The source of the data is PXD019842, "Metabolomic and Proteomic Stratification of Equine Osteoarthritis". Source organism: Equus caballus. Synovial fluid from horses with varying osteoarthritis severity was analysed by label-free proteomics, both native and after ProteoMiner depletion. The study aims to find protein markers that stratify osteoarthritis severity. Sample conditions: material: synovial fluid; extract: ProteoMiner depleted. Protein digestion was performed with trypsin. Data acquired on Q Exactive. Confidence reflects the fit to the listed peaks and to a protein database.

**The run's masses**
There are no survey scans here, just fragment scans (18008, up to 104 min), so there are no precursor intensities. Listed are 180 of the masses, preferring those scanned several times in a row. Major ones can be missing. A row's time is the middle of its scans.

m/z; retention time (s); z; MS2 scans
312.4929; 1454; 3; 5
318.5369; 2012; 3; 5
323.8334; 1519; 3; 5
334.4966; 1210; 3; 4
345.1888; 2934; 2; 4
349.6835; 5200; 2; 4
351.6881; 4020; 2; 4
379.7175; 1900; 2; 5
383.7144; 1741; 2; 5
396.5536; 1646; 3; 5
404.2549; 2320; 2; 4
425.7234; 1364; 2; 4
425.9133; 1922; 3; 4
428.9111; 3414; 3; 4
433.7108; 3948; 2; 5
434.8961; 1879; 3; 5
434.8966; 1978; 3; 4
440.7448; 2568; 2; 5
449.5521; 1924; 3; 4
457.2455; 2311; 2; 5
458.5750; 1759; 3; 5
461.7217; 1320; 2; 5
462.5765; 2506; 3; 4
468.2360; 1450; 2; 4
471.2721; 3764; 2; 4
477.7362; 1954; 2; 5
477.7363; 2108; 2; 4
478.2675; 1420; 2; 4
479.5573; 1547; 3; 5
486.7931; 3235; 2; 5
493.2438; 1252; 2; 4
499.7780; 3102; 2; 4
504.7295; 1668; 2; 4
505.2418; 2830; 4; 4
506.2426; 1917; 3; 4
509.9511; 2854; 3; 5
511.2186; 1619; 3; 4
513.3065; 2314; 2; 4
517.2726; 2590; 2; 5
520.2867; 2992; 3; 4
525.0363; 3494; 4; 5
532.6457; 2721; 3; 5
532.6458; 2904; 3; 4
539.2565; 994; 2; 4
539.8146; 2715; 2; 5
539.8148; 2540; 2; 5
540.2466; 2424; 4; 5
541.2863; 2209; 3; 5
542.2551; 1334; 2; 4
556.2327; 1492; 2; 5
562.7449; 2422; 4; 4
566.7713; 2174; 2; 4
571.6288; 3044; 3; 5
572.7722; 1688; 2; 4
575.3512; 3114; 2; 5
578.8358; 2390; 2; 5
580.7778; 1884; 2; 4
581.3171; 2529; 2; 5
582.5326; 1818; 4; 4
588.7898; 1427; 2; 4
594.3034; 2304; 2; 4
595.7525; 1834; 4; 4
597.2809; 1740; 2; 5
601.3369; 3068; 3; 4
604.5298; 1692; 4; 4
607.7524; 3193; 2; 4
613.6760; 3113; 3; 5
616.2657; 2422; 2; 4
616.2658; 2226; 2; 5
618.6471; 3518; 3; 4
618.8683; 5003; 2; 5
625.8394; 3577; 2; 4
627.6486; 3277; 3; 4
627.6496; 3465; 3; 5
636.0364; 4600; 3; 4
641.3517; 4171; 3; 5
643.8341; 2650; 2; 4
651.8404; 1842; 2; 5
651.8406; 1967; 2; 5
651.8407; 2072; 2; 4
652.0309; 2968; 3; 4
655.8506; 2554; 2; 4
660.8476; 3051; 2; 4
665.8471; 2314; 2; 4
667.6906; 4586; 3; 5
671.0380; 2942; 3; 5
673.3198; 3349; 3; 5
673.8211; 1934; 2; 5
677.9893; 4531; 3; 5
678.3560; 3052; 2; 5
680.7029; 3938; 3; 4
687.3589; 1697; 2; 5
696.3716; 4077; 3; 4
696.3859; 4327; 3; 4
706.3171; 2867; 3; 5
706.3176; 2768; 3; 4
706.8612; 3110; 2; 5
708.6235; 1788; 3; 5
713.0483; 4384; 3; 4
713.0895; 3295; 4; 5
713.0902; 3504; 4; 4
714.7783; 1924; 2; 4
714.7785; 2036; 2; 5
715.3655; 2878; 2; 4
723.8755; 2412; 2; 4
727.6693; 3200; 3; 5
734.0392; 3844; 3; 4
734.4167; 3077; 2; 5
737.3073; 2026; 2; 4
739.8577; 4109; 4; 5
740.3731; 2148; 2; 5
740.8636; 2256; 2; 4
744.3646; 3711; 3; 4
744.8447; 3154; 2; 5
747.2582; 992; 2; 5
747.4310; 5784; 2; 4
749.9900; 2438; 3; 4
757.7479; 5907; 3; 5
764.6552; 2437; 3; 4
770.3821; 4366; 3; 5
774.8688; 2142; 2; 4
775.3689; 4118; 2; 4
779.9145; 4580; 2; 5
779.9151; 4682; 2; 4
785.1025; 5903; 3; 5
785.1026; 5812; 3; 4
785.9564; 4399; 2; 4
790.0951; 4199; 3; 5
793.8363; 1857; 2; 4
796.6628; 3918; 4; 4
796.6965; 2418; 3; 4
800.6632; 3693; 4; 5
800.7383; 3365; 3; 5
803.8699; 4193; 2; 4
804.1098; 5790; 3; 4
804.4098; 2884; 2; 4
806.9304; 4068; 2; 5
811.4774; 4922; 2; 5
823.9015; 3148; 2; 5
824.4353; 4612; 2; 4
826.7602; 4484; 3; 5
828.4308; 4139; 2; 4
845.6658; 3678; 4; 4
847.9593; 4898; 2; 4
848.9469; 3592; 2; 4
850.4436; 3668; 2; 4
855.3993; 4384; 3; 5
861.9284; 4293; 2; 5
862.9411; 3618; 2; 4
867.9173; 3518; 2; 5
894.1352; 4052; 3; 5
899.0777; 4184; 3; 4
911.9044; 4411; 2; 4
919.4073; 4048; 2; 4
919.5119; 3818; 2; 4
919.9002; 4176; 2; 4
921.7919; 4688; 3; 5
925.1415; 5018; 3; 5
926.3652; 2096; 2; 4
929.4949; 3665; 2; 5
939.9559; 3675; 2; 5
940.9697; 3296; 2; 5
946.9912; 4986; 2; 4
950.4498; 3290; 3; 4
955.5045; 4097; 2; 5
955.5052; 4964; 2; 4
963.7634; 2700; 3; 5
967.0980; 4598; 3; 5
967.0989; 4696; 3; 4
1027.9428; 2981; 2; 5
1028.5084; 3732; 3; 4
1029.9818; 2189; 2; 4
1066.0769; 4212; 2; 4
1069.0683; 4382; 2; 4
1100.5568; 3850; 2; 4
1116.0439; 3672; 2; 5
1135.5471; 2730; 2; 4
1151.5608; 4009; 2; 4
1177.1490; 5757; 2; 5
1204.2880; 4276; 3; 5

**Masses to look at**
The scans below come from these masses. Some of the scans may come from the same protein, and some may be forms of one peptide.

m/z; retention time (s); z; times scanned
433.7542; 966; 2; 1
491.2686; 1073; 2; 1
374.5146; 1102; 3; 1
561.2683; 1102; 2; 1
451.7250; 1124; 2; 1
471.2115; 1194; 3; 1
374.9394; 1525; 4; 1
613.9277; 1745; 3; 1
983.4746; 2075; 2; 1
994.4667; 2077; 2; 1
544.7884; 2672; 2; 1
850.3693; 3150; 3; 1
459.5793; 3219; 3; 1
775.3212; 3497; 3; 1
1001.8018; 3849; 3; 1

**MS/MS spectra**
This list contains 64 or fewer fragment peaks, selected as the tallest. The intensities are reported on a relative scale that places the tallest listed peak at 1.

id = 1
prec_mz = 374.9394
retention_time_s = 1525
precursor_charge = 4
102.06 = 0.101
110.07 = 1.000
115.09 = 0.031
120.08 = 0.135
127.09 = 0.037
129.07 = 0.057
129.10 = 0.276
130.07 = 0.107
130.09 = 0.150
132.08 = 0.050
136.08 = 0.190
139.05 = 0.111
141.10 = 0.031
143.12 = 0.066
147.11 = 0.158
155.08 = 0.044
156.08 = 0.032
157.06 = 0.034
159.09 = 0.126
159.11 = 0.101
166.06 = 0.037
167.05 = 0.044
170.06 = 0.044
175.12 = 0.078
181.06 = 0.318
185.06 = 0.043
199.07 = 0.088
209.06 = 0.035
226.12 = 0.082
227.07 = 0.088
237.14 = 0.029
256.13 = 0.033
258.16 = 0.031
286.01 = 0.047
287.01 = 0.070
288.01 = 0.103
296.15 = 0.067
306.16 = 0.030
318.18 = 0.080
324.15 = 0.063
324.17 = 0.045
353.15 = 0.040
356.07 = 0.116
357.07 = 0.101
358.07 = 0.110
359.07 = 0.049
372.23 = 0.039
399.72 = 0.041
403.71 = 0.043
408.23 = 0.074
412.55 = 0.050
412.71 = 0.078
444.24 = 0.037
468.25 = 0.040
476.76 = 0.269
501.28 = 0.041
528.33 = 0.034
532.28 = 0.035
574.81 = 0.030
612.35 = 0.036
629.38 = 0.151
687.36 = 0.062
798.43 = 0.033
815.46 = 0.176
What each peak is: y1 +K at 147.11; y3 +PQ at 372.23; y4 +R at 528.33; y5 +T at 629.38; y6 +W at 815.46; y6++ at 408.23; y7++ +H at 476.76; y7+++ at 318.18; y1-H2O at 129.10; y1-NH3 at 130.09; y5-NH3 at 612.35; y6-NH3 at 798.43; y6-NH3++ at 399.72; y7-NH3++ at 468.25; b2-H2O at 227.07; a1 at 102.06; internal PQ at 226.12; internal VH at 237.14; internal TR at 258.16; internal HW-CO at 296.15; internal SVH-H2O at 306.16; internal HW at 324.15; internal SVH at 324.17; internal WTR at 444.24; H immonium at 110.07; W immonium at 159.09
Best candidate: EDNSVHWTRPQK
Estimated confidence: 0.99
Could also be: -

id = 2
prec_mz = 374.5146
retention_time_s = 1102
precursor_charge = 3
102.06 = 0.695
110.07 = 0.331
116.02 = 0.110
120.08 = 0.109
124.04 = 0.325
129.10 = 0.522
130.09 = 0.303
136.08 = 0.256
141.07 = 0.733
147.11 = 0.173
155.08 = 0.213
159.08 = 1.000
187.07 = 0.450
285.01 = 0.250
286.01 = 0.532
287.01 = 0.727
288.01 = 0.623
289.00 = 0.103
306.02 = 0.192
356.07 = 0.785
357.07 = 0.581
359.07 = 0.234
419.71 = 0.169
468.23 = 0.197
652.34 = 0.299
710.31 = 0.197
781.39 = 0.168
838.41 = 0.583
What each peak is: y1 +K at 147.11; y5 at 652.34; y6 +E at 781.39; y7 +G at 838.41; y7++ at 419.71; y8++ +P at 468.23; b2 +GE at 187.07; y1-H2O at 129.10; y1-NH3 at 130.09; a2 at 159.08; E immonium at 102.06; Y immonium at 136.08
Best candidate: GEPGEEGRYK
Estimated confidence: 0.99
Could also be: -

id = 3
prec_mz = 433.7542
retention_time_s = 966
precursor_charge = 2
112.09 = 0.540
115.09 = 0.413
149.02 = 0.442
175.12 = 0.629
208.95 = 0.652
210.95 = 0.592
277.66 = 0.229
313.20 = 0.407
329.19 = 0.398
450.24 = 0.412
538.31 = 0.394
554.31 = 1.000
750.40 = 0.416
What each peak is: y1 +R at 175.12; y3 +PG at 329.19; y5 +PQ at 554.31; y5++ at 277.66; b3 +VGR at 313.20; b5 +PQ at 538.31; y7-NH3 at 750.40; R-NH3 immonium at 112.09
Best candidate: VGRPQPGR
Estimated confidence: 0.55
Could also be: something unlisted 0.45

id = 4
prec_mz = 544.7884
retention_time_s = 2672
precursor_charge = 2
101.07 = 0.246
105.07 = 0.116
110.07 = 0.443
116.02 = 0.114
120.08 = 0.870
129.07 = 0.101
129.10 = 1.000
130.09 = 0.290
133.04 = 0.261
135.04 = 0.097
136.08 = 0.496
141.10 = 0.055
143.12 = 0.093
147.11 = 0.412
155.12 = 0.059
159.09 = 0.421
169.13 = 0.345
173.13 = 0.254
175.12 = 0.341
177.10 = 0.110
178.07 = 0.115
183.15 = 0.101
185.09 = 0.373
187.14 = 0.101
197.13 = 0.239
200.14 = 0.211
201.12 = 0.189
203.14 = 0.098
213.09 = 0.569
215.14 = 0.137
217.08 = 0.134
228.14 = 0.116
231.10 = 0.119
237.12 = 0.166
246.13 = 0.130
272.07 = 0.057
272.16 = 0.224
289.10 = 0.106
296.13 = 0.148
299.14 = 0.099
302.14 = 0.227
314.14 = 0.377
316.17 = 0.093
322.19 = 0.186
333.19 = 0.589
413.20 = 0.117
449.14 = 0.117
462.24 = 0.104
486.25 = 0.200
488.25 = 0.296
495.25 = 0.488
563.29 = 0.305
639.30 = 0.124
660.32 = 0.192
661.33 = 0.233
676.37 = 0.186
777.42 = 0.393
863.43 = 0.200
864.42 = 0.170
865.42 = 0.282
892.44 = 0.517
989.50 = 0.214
What each peak is: y1 +K at 147.11; y2 +W at 333.19; y3 +E at 462.24; y4 +T at 563.29; y5 +I at 676.37; y6 +T at 777.42; y7 +D at 892.44; y8 +P at 989.50; y8++ at 495.25; b2 +VP at 197.13; b4 +DT at 413.20; y1-H2O at 129.10; y1-NH3 at 130.09; y2-NH3 at 316.17; y8-H2O++ at 486.25; a2 at 169.13; internal PDT-H2O at 296.13; internal PDT at 314.14; W immonium at 159.09
Best candidate: VPDTITEWK
Estimated confidence: 0.99
Could also be: -

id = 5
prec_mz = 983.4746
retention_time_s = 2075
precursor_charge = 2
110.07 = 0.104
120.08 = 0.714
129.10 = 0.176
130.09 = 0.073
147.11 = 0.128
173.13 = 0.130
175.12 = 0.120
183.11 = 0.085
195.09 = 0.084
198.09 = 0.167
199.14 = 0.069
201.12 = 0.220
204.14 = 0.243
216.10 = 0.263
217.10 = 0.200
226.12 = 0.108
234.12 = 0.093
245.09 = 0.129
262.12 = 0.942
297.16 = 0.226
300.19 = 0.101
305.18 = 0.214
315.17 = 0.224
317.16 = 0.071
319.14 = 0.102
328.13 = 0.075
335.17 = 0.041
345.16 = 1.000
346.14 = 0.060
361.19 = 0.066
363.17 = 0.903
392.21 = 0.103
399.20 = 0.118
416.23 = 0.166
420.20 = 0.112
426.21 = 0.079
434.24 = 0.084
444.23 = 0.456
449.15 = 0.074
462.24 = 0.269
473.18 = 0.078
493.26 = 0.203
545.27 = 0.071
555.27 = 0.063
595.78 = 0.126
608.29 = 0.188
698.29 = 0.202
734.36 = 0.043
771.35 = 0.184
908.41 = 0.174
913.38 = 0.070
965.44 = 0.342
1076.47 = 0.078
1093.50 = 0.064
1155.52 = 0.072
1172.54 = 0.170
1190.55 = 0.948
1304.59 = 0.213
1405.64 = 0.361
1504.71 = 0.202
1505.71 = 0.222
What each peak is: y1 +K at 147.11; y2 +G at 204.14; y3 +T at 305.18; y4 +S at 392.21; y5 +T at 493.26; y6 +D at 608.29; y7 +Y at 771.35; y8 +H at 908.41; y9 +G at 965.44; y10 +Q at 1093.50; y11 +P at 1190.55; y11++ at 595.78; y12 +N at 1304.59; y13 +T at 1405.64; y14 +V at 1504.71; b2 +FN at 262.12; b3 +T at 363.17; b4 +V at 462.24; y1-H2O at 129.10; y1-NH3 at 130.09; y10-NH3 at 1076.47; y11-H2O at 1172.54; b2-NH3 at 245.09; b3-H2O at 345.16; b3-NH3 at 346.14; b4-H2O at 444.23; a2 at 234.12; a3 at 335.17; a4 at 434.24; internal TV-CO at 173.13; internal TV-H2O at 183.11; internal GH at 195.09; internal NT-H2O at 198.09; internal VV at 199.14; internal TV at 201.12; internal NT at 216.10; internal PQ at 226.12; internal NTV-H2O at 297.16; internal TVV at 300.19; internal NTV at 315.17; internal PQGH at 420.20; internal GHYD at 473.18; internal PQGHYD at 698.29; H immonium at 110.07; F immonium at 120.08; y14 isotope at 1505.71
Best candidate: FNTVVTNPQGHYDTSTGK
Estimated confidence: 0.99
Could also be: -

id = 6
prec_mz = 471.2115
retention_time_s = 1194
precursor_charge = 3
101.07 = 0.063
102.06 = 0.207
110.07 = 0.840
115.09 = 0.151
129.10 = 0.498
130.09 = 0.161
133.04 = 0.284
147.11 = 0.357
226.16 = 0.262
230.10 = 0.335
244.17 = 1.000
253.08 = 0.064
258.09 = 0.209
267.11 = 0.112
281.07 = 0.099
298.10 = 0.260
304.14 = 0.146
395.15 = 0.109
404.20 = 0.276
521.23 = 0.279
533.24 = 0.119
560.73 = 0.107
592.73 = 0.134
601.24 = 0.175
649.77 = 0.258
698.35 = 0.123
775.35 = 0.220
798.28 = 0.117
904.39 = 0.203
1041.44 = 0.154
What each peak is: y1 +K at 147.11; y2 +P at 244.17; y3 +C(cam) at 404.20; y4 +E at 533.24; y6 +NQ at 775.35; y7 +E at 904.39; y8 +H at 1041.44; y8++ at 521.23; y9++ +C(cam) at 601.24; y10++ +P at 649.77; y1-H2O at 129.10; y1-NH3 at 130.09; y2-H2O at 226.16; y9-NH3++ at 592.73; internal PC(cam)-CO at 230.10; internal PC(cam) at 258.09; internal HE at 267.11; internal C(cam)H at 298.10; internal PC(cam)H at 395.15; Q immonium at 101.07; E immonium at 102.06; H immonium at 110.07; C(cam) immonium at 133.04
Best candidate: LPC(cam)HENQEC(cam)PK
Estimated confidence: 0.99
Could also be: -

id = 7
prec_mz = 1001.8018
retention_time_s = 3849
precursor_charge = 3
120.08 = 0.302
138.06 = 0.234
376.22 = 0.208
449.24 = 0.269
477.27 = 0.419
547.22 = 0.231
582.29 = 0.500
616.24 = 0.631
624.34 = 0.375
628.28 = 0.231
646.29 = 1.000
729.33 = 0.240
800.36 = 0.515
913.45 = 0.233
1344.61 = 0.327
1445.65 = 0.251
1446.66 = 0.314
What each peak is: y3 +TQK at 376.22; y4 +T at 477.27; y5 +F at 624.34; y12 at 1344.61; b6 at 547.22; b7 +V at 646.29; b9 +PG at 800.36; b15 at 1445.65; b7-CH4SO at 582.29; b7-H2O at 628.28; internal PGDSMQ at 616.24; F immonium at 120.08; b15 isotope at 1446.66
Best candidate: M(ox)GPSSAVPGDSMQLAITSGNEEGFFTTQK
Estimated confidence: 0.90
Could also be: -

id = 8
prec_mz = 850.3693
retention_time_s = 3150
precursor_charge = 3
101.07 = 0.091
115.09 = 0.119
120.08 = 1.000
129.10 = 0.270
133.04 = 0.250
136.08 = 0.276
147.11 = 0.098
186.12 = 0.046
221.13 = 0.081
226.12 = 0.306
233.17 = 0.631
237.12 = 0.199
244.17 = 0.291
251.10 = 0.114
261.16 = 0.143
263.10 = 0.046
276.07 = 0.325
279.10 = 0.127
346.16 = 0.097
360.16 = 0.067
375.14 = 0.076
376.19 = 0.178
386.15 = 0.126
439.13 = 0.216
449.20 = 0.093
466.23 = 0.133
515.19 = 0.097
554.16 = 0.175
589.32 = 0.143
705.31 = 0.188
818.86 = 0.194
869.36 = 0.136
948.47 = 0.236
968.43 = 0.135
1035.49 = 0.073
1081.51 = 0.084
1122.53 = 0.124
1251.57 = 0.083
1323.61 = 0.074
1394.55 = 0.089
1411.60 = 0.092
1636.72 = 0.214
What each peak is: y1 +K at 147.11; y2 +P at 244.17; y5 +C(cam)GK at 589.32; y8 +PFD at 948.47; y9 +S at 1035.49; y10 +S at 1122.53; y11 +E at 1251.57; y12 +C(cam) at 1411.60; y14 +PQ at 1636.72; y14++ at 818.86; b2 +LF at 261.16; b3 +D at 376.19; y1-H2O at 129.10; y8-NH3++ at 466.23; a2 at 233.17; internal GK at 186.12; internal PQ at 226.12; internal DY-CO at 251.10; internal FD at 263.10; internal C(cam)D at 276.07; internal DY at 279.10; internal C(cam)GK at 346.16; internal PFD at 360.16; internal C(cam)DV at 375.14; internal PQC(cam) at 386.15; internal DYC(cam) at 439.13; internal PQC(cam)E at 515.19; internal DYC(cam)D at 554.16; internal PFDC(cam)GK at 705.31; Q immonium at 101.07; F immonium at 120.08; C(cam) immonium at 133.04; Y immonium at 136.08
Best candidate: LFDYC(cam)DVPQC(cam)ESSPFDC(cam)GKPK
Estimated confidence: 0.99
Could also be: -

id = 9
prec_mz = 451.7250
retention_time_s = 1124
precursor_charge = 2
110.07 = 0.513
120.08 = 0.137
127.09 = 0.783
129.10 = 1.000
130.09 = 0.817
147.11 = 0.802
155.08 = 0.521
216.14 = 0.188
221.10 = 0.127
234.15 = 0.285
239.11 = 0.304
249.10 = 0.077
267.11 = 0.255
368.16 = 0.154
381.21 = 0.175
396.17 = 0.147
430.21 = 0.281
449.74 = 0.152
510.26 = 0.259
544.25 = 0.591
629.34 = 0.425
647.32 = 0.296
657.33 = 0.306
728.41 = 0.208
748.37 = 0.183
What each peak is: y1 +K at 147.11; y2 +S at 234.15; y3 +F at 381.21; y4 +E at 510.26; y5 +H at 647.32; y6 +T at 748.37; b2 +GP at 155.08; y1-H2O at 129.10; y1-NH3 at 130.09; y2-H2O at 216.14; a2 at 127.09; internal TH-H2O at 221.10; internal TH at 239.11; internal HE-H2O at 249.10; internal HE at 267.11; internal THE at 368.16; H immonium at 110.07; F immonium at 120.08
Best candidate: GPTHEFSK
Estimated confidence: 0.99
Could also be: -

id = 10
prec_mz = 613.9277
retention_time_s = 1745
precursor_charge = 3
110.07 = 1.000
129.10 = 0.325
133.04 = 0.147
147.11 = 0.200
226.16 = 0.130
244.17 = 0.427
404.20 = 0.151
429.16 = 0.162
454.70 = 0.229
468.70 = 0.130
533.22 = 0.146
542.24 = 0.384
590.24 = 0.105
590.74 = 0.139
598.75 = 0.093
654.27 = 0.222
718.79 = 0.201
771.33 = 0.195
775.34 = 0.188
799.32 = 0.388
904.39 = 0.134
Against scan 6, the neutral mass is about 428.15 Da heavier. Shared peaks include scan 6's y1, y2, y3, y6 and y7.
What each peak is: y1 +K at 147.11; y2 +P at 244.17; y3 +C(cam) at 404.20; y6 +NQE at 775.34; y7 +E at 904.39; b3 +C(pyrocam)ER at 429.16; b4 +L at 542.24; b6 +PC(cam) at 799.32; b7++ +H at 468.70; b8++ +E at 533.22; b9++ +N at 590.24; b10++ +Q at 654.27; b11++ +E at 718.79; y1-H2O at 129.10; y2-H2O at 226.16; a6 at 771.33; H immonium at 110.07; C(cam) immonium at 133.04; b9++ isotope at 590.74
Best candidate: C(pyrocam)ERLPC(cam)HENQEC(cam)PK
Estimated confidence: 0.70
Could also be: something unlisted 0.30

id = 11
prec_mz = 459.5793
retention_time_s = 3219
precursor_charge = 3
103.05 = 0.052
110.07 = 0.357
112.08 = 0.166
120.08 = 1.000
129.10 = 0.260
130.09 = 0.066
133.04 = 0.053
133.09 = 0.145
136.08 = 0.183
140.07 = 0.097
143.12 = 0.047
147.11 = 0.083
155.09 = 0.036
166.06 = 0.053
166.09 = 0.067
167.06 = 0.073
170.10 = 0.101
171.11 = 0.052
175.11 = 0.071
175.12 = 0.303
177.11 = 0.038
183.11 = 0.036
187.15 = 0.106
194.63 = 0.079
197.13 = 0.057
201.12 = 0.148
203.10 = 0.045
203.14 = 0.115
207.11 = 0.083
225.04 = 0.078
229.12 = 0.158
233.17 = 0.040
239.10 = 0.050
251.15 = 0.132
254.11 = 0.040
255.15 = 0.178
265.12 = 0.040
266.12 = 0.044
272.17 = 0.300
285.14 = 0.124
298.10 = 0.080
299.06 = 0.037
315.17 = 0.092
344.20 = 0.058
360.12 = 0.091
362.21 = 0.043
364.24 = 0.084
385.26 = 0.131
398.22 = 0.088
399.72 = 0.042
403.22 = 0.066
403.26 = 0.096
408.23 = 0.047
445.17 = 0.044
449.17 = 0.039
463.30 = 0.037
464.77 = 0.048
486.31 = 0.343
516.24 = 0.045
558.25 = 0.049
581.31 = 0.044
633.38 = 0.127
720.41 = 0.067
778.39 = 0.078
What each peak is: y1 +R at 175.12; y2 +P at 272.17; y3 +L at 385.26; y4 +T at 486.31; y5 +F at 633.38; y6 +S at 720.41; b3 +LFH at 398.22; b4 +C(cam) at 558.25; y2-NH3 at 255.15; a2 at 233.17; internal FH at 285.14; internal HC(cam) at 298.10; internal FTL-H2O at 344.20; internal FTL at 362.21; internal FHC(cam) at 445.17; H immonium at 110.07; F immonium at 120.08; C(cam) immonium at 133.04
Best candidate: LFHC(cam)VSFTLPR
Estimated confidence: 0.99
Could also be: -

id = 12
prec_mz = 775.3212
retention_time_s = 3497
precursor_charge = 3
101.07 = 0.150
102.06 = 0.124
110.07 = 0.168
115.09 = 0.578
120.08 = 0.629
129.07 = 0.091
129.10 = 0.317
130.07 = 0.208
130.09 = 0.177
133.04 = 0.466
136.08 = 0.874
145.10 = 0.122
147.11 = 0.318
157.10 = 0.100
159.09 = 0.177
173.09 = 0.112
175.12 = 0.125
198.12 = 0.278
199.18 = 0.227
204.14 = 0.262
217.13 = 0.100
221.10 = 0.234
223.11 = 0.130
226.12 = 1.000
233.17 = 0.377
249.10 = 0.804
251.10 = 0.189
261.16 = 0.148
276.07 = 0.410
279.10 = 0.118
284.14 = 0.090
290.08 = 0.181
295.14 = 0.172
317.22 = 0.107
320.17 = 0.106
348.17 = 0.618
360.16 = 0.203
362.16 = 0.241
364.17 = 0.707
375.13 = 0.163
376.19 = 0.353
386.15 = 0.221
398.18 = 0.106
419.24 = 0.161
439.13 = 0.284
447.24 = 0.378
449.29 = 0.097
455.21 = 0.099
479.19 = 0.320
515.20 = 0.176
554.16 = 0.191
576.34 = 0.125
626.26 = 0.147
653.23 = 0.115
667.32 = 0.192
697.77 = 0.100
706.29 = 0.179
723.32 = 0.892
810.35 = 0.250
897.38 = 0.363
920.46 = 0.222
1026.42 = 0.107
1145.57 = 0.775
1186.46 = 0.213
Against scan 8, this peptide measures about 225.14 Da lighter. The peaks in common include that scan's b2, b3 and y1. Shifted by that mass: scan 8's y5 to 364.17 (y3 here), y8 to 723.32 (y6 here), y9 to 810.35 (y7 here), y10 to 897.38 (y8 here), y11 to 1026.42 (y9 here).
What each peak is: y1 +K at 147.11; y2 +G at 204.14; y3 +C(cam) at 364.17; y4 +D at 479.19; y5 +F at 626.26; y6 +P at 723.32; y6++ at 362.16; y7 +S at 810.35; y8 +S at 897.38; y9 +E at 1026.42; y10 +C(cam) at 1186.46; y12++ +PQ at 706.29; b2 +LF at 261.16; b3 +D at 376.19; y1-H2O at 129.10; y1-NH3 at 130.09; y12-NH3++ at 697.77; a2 at 233.17; internal PFD at 360.16; internal C(cam)DV at 375.13; internal PQC(cam) at 386.15; internal DYC(cam) at 439.13; internal PQC(cam)E at 515.20; internal DYC(cam)D at 554.16; Q immonium at 101.07; E immonium at 102.06; F immonium at 120.08; C(cam) immonium at 133.04; Y immonium at 136.08
Best candidate: LFDYC(cam)DVPQC(cam)ESSPFDC(cam)GK
Estimated confidence: 0.99
Could also be: -

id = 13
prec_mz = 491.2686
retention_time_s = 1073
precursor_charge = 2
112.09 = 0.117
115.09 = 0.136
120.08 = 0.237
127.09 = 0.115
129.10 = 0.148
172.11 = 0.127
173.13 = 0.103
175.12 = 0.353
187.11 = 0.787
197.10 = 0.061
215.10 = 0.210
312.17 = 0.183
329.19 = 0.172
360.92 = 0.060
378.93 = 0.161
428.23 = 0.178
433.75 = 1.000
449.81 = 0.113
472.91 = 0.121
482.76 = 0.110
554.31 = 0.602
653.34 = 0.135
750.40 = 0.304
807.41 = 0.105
What each peak is: y1 +R at 175.12; y3 +PG at 329.19; y5 +PQ at 554.31; y8++ +VGR at 433.75; b2 +DV at 215.10; b4 +GR at 428.23; b6 +PQ at 653.34; b8 +PG at 807.41; y3-NH3 at 312.17; a2 at 187.11; precursor-NH3++ at 482.76; R-NH3 immonium at 112.09
Best candidate: DVGRPQPGR
Estimated confidence: 0.99
Could also be: -

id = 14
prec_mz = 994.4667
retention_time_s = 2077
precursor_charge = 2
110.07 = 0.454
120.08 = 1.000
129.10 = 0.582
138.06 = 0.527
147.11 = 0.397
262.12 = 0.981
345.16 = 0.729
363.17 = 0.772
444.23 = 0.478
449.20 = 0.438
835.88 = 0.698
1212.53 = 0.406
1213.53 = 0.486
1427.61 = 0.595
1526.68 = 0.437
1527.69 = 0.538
What each peak is: y1 +K at 147.11; y11 at 1212.53; y13 +TN at 1427.61; y14 +V at 1526.68; b2 +FN at 262.12; b3 +T at 363.17; y1-H2O at 129.10; b3-H2O at 345.16; b4-H2O at 444.23; H immonium at 110.07; F immonium at 120.08; y11 isotope at 1213.53; y14 isotope at 1527.69
Best candidate: FNTVVTNPQGHYDTSTGK plus a sodium ion in place of a proton (+21.982 Da), site not determined
Estimated confidence: 0.40
Could also be: something unlisted 0.60

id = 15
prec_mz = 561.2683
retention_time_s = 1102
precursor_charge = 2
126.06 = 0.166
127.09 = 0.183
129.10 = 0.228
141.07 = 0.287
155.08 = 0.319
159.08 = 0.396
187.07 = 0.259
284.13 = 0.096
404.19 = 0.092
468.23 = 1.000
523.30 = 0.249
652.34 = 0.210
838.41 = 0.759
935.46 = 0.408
The same neutral mass as scan 2, in a different charge state and at about the same time. Shared peaks include that scan's b2, y5, y7 and y8++.
What each peak is: y4 at 523.30; y5 +E at 652.34; y7 +GE at 838.41; y8 +P at 935.46; y8++ at 468.23; b2 +GE at 187.07; b3 +P at 284.13; y1-H2O at 129.10; a2 at 159.08; internal PG-CO at 127.09; internal PG at 155.08
Best candidate: GEPGEEGRYK
Estimated confidence: 0.90
Could also be: -

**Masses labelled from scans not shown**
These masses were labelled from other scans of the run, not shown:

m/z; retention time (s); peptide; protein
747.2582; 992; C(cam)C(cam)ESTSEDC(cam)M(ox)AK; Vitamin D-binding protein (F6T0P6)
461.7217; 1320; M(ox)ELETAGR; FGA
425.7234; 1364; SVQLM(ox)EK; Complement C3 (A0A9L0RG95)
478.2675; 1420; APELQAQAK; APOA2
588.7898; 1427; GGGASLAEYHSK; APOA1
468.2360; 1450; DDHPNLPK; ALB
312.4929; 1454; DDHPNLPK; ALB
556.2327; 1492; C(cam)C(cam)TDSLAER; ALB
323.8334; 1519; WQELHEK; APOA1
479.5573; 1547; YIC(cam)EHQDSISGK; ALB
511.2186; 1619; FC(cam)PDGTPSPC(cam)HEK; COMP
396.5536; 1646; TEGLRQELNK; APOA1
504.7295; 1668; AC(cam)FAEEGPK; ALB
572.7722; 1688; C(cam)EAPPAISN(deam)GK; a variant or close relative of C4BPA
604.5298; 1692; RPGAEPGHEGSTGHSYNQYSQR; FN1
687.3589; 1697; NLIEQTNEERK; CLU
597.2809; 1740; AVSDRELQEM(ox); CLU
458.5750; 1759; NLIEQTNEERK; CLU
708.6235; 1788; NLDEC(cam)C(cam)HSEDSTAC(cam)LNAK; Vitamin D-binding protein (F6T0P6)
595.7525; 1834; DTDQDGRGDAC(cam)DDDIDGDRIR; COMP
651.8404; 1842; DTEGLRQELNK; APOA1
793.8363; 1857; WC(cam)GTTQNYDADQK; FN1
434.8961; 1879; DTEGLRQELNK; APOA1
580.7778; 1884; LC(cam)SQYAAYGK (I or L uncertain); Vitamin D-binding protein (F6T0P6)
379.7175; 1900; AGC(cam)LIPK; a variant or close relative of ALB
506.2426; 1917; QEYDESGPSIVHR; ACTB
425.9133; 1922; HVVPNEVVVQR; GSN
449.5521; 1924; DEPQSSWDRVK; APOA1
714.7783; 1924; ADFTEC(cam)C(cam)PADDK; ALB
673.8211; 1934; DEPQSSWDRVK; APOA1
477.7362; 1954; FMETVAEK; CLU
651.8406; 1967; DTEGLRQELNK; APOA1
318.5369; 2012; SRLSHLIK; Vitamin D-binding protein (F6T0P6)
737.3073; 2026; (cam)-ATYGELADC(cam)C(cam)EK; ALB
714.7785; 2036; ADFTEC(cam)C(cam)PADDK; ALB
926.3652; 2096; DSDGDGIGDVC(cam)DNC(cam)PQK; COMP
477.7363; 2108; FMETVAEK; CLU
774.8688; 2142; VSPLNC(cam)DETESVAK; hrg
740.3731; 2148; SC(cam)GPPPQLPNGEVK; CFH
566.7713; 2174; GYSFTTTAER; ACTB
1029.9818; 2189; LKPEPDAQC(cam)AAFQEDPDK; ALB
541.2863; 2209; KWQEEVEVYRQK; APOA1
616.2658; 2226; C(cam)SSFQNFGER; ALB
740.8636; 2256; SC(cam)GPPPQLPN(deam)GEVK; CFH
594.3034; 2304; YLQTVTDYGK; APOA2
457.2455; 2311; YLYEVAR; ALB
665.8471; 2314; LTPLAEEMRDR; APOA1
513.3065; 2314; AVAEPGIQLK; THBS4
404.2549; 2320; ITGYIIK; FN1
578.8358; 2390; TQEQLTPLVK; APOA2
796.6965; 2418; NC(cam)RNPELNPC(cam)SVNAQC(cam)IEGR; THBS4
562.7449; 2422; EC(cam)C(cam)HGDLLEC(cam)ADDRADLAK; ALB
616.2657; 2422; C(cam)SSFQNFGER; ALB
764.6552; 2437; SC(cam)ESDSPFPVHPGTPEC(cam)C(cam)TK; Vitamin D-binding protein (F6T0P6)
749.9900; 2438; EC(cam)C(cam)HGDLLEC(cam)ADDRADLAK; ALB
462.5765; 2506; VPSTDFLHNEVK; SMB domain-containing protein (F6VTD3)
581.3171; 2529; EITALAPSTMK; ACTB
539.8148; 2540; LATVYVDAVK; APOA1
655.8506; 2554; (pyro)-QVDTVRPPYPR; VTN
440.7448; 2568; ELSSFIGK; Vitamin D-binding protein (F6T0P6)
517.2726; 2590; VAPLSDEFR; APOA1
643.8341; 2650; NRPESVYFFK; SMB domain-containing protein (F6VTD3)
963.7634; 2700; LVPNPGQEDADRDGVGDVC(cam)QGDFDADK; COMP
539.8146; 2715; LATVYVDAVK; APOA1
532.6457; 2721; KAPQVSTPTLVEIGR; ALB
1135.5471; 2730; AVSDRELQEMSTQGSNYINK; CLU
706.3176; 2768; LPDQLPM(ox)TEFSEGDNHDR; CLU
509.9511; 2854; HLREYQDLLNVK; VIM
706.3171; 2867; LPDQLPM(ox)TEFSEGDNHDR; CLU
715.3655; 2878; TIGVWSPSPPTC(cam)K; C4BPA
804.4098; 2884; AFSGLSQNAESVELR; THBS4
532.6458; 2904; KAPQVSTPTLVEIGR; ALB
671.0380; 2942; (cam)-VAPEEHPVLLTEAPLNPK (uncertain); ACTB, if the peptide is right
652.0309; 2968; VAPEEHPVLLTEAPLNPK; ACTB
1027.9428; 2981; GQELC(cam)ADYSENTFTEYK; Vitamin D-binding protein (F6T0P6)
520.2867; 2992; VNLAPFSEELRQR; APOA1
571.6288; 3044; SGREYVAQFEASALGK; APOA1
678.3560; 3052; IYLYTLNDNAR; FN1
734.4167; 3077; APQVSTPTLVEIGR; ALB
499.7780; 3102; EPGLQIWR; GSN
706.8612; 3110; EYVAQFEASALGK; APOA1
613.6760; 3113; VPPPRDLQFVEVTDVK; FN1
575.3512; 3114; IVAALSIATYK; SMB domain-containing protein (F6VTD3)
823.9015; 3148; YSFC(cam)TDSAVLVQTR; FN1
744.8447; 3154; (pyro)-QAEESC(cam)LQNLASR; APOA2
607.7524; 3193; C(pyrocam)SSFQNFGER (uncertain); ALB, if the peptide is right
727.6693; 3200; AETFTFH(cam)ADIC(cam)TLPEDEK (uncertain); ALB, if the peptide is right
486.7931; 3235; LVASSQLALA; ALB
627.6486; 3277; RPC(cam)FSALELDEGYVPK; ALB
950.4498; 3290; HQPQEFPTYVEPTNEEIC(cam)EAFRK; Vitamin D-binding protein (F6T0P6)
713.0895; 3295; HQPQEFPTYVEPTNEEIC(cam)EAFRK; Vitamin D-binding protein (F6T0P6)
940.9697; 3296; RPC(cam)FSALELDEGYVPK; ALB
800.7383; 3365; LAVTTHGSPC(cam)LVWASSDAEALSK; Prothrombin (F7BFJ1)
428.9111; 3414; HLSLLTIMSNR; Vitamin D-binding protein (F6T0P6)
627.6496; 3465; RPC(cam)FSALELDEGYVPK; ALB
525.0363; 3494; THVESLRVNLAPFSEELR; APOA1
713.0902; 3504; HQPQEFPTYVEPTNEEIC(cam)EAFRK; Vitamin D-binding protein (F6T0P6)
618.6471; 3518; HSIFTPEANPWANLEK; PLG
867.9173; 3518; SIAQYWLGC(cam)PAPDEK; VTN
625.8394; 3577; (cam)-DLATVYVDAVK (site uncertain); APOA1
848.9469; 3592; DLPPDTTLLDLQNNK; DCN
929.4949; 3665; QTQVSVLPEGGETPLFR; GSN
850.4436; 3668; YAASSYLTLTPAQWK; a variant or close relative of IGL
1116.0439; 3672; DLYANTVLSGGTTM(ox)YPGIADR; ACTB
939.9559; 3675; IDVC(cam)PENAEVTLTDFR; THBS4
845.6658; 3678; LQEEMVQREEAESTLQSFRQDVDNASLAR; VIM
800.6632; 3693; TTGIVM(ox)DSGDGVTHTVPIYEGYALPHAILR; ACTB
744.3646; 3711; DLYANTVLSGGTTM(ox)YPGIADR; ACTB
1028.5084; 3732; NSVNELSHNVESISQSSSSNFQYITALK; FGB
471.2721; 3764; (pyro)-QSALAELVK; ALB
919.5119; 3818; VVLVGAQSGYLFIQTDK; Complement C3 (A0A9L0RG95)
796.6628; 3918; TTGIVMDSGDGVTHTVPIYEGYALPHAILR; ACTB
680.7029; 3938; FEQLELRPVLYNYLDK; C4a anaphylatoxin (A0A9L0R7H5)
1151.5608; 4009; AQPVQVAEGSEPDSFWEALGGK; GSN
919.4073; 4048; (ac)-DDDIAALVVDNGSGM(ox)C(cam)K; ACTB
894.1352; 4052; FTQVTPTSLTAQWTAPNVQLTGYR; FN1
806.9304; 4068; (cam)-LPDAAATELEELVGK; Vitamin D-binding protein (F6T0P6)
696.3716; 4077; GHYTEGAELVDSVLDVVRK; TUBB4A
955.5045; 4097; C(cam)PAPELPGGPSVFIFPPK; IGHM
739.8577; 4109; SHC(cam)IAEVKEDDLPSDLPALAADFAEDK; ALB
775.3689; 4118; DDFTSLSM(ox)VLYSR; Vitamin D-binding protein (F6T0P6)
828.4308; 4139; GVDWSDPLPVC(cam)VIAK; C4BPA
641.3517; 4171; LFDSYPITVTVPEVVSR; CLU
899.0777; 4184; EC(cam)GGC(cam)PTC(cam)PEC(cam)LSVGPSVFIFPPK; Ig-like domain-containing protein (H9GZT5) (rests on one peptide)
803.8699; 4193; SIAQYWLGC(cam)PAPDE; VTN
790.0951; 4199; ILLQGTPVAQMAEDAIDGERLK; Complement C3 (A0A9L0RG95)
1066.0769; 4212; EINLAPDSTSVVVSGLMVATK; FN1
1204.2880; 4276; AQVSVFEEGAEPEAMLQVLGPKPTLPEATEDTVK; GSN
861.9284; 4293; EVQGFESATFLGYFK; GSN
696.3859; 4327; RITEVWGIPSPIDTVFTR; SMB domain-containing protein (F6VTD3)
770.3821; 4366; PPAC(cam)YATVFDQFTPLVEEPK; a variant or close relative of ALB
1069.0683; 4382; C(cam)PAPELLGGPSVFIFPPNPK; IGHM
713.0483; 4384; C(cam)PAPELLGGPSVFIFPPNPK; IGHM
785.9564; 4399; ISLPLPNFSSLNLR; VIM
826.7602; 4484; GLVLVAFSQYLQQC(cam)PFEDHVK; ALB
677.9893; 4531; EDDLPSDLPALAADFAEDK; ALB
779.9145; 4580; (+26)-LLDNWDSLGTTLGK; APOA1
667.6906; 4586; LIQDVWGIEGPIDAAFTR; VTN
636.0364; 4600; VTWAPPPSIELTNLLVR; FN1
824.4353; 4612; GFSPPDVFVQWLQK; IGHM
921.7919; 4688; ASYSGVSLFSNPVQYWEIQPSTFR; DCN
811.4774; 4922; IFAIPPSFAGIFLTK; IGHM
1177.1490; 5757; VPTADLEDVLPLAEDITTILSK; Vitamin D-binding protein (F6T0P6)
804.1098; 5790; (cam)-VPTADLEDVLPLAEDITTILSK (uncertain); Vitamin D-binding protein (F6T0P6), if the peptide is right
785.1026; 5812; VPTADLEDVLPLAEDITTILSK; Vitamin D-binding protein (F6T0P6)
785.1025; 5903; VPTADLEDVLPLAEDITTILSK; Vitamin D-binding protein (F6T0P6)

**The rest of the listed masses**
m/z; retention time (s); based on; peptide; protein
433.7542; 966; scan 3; VGRPQPGR (uncertain); TAGLN2, if the peptide is right
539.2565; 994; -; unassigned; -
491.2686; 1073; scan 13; DVGRPQPGR; TAGLN2
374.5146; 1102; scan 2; GEPGEEGRYK; ADIB
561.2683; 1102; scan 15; GEPGEEGRYK; ADIB
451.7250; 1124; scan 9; GPTHEFSK; A2M
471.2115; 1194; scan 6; LPC(cam)HENQEC(cam)PK; FBLN1
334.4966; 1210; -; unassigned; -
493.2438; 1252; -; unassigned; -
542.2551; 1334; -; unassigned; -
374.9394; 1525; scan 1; EDNSVHWTRPQK; A2M
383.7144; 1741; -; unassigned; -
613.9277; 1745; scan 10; C(pyrocam)ERLPC(cam)HENQEC(cam)PK (uncertain); FBLN1, if the peptide is right
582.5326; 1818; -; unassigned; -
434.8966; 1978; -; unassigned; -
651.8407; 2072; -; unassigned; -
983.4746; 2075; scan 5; FNTVVTNPQGHYDTSTGK; ADIB
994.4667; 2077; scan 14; FNTVVTNPQGHYDTSTGK plus a sodium ion in place of a proton (+21.982 Da), site not determined (only a guess); ADIB, if the peptide is right
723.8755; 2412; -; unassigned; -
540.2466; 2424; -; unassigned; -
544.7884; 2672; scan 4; VPDTITEWK; A2M
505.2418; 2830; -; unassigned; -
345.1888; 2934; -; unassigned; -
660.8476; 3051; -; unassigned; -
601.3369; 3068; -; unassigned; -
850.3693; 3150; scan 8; LFDYC(cam)DVPQC(cam)ESSPFDC(cam)GKPK; PLG
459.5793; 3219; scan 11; LFHC(cam)VSFTLPR; A2M
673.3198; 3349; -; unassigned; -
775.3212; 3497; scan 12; LFDYC(cam)DVPQC(cam)ESSPFDC(cam)GK; PLG
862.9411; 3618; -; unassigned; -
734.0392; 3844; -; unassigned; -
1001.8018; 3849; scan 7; M(ox)GPSSAVPGDSMQLAITSGNEEGFFTTQK; FBLN1
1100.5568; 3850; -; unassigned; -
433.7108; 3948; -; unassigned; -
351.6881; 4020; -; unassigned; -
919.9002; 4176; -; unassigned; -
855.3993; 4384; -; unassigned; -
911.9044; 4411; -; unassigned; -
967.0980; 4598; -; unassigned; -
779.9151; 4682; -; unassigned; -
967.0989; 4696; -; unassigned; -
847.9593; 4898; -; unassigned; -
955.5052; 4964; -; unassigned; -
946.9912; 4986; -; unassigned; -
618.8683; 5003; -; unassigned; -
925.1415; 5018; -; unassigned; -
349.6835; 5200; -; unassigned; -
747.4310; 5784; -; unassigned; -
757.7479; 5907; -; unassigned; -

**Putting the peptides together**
- Scans 1 and 4: 2 peptides of Alpha-2-macroglobulin (A2M, F6RI47). These scans cover residues 761-769 and 1180-1191 of its 1476 residues.
- Scans 2, 5 and 15: 2 peptides of Adiponectin B (ADIB, A0A3B0ITF5). These scans cover residues 124-133 and 158-175 of its 263 residues. Scan 14 may belong here too.
- Scans 6 and 7: 2 peptides of Fibulin-1 (FBLN1, A0A5F5PHD4). These scans cover residues 574-584 and 609-637 of its 686 residues. Scan 10 may belong here too.
- Scans 8 and 12: 2 peptides of Plasminogen (PLG, A0A9L0SQ87). These scans cover residues 619-639 of its 878 residues.
- Scans 9 and 11: 2 peptides of Alpha-2-macroglobulin (A2M, F6QAD8). These scans cover residues 83-93 and 109-116 of its 1467 residues.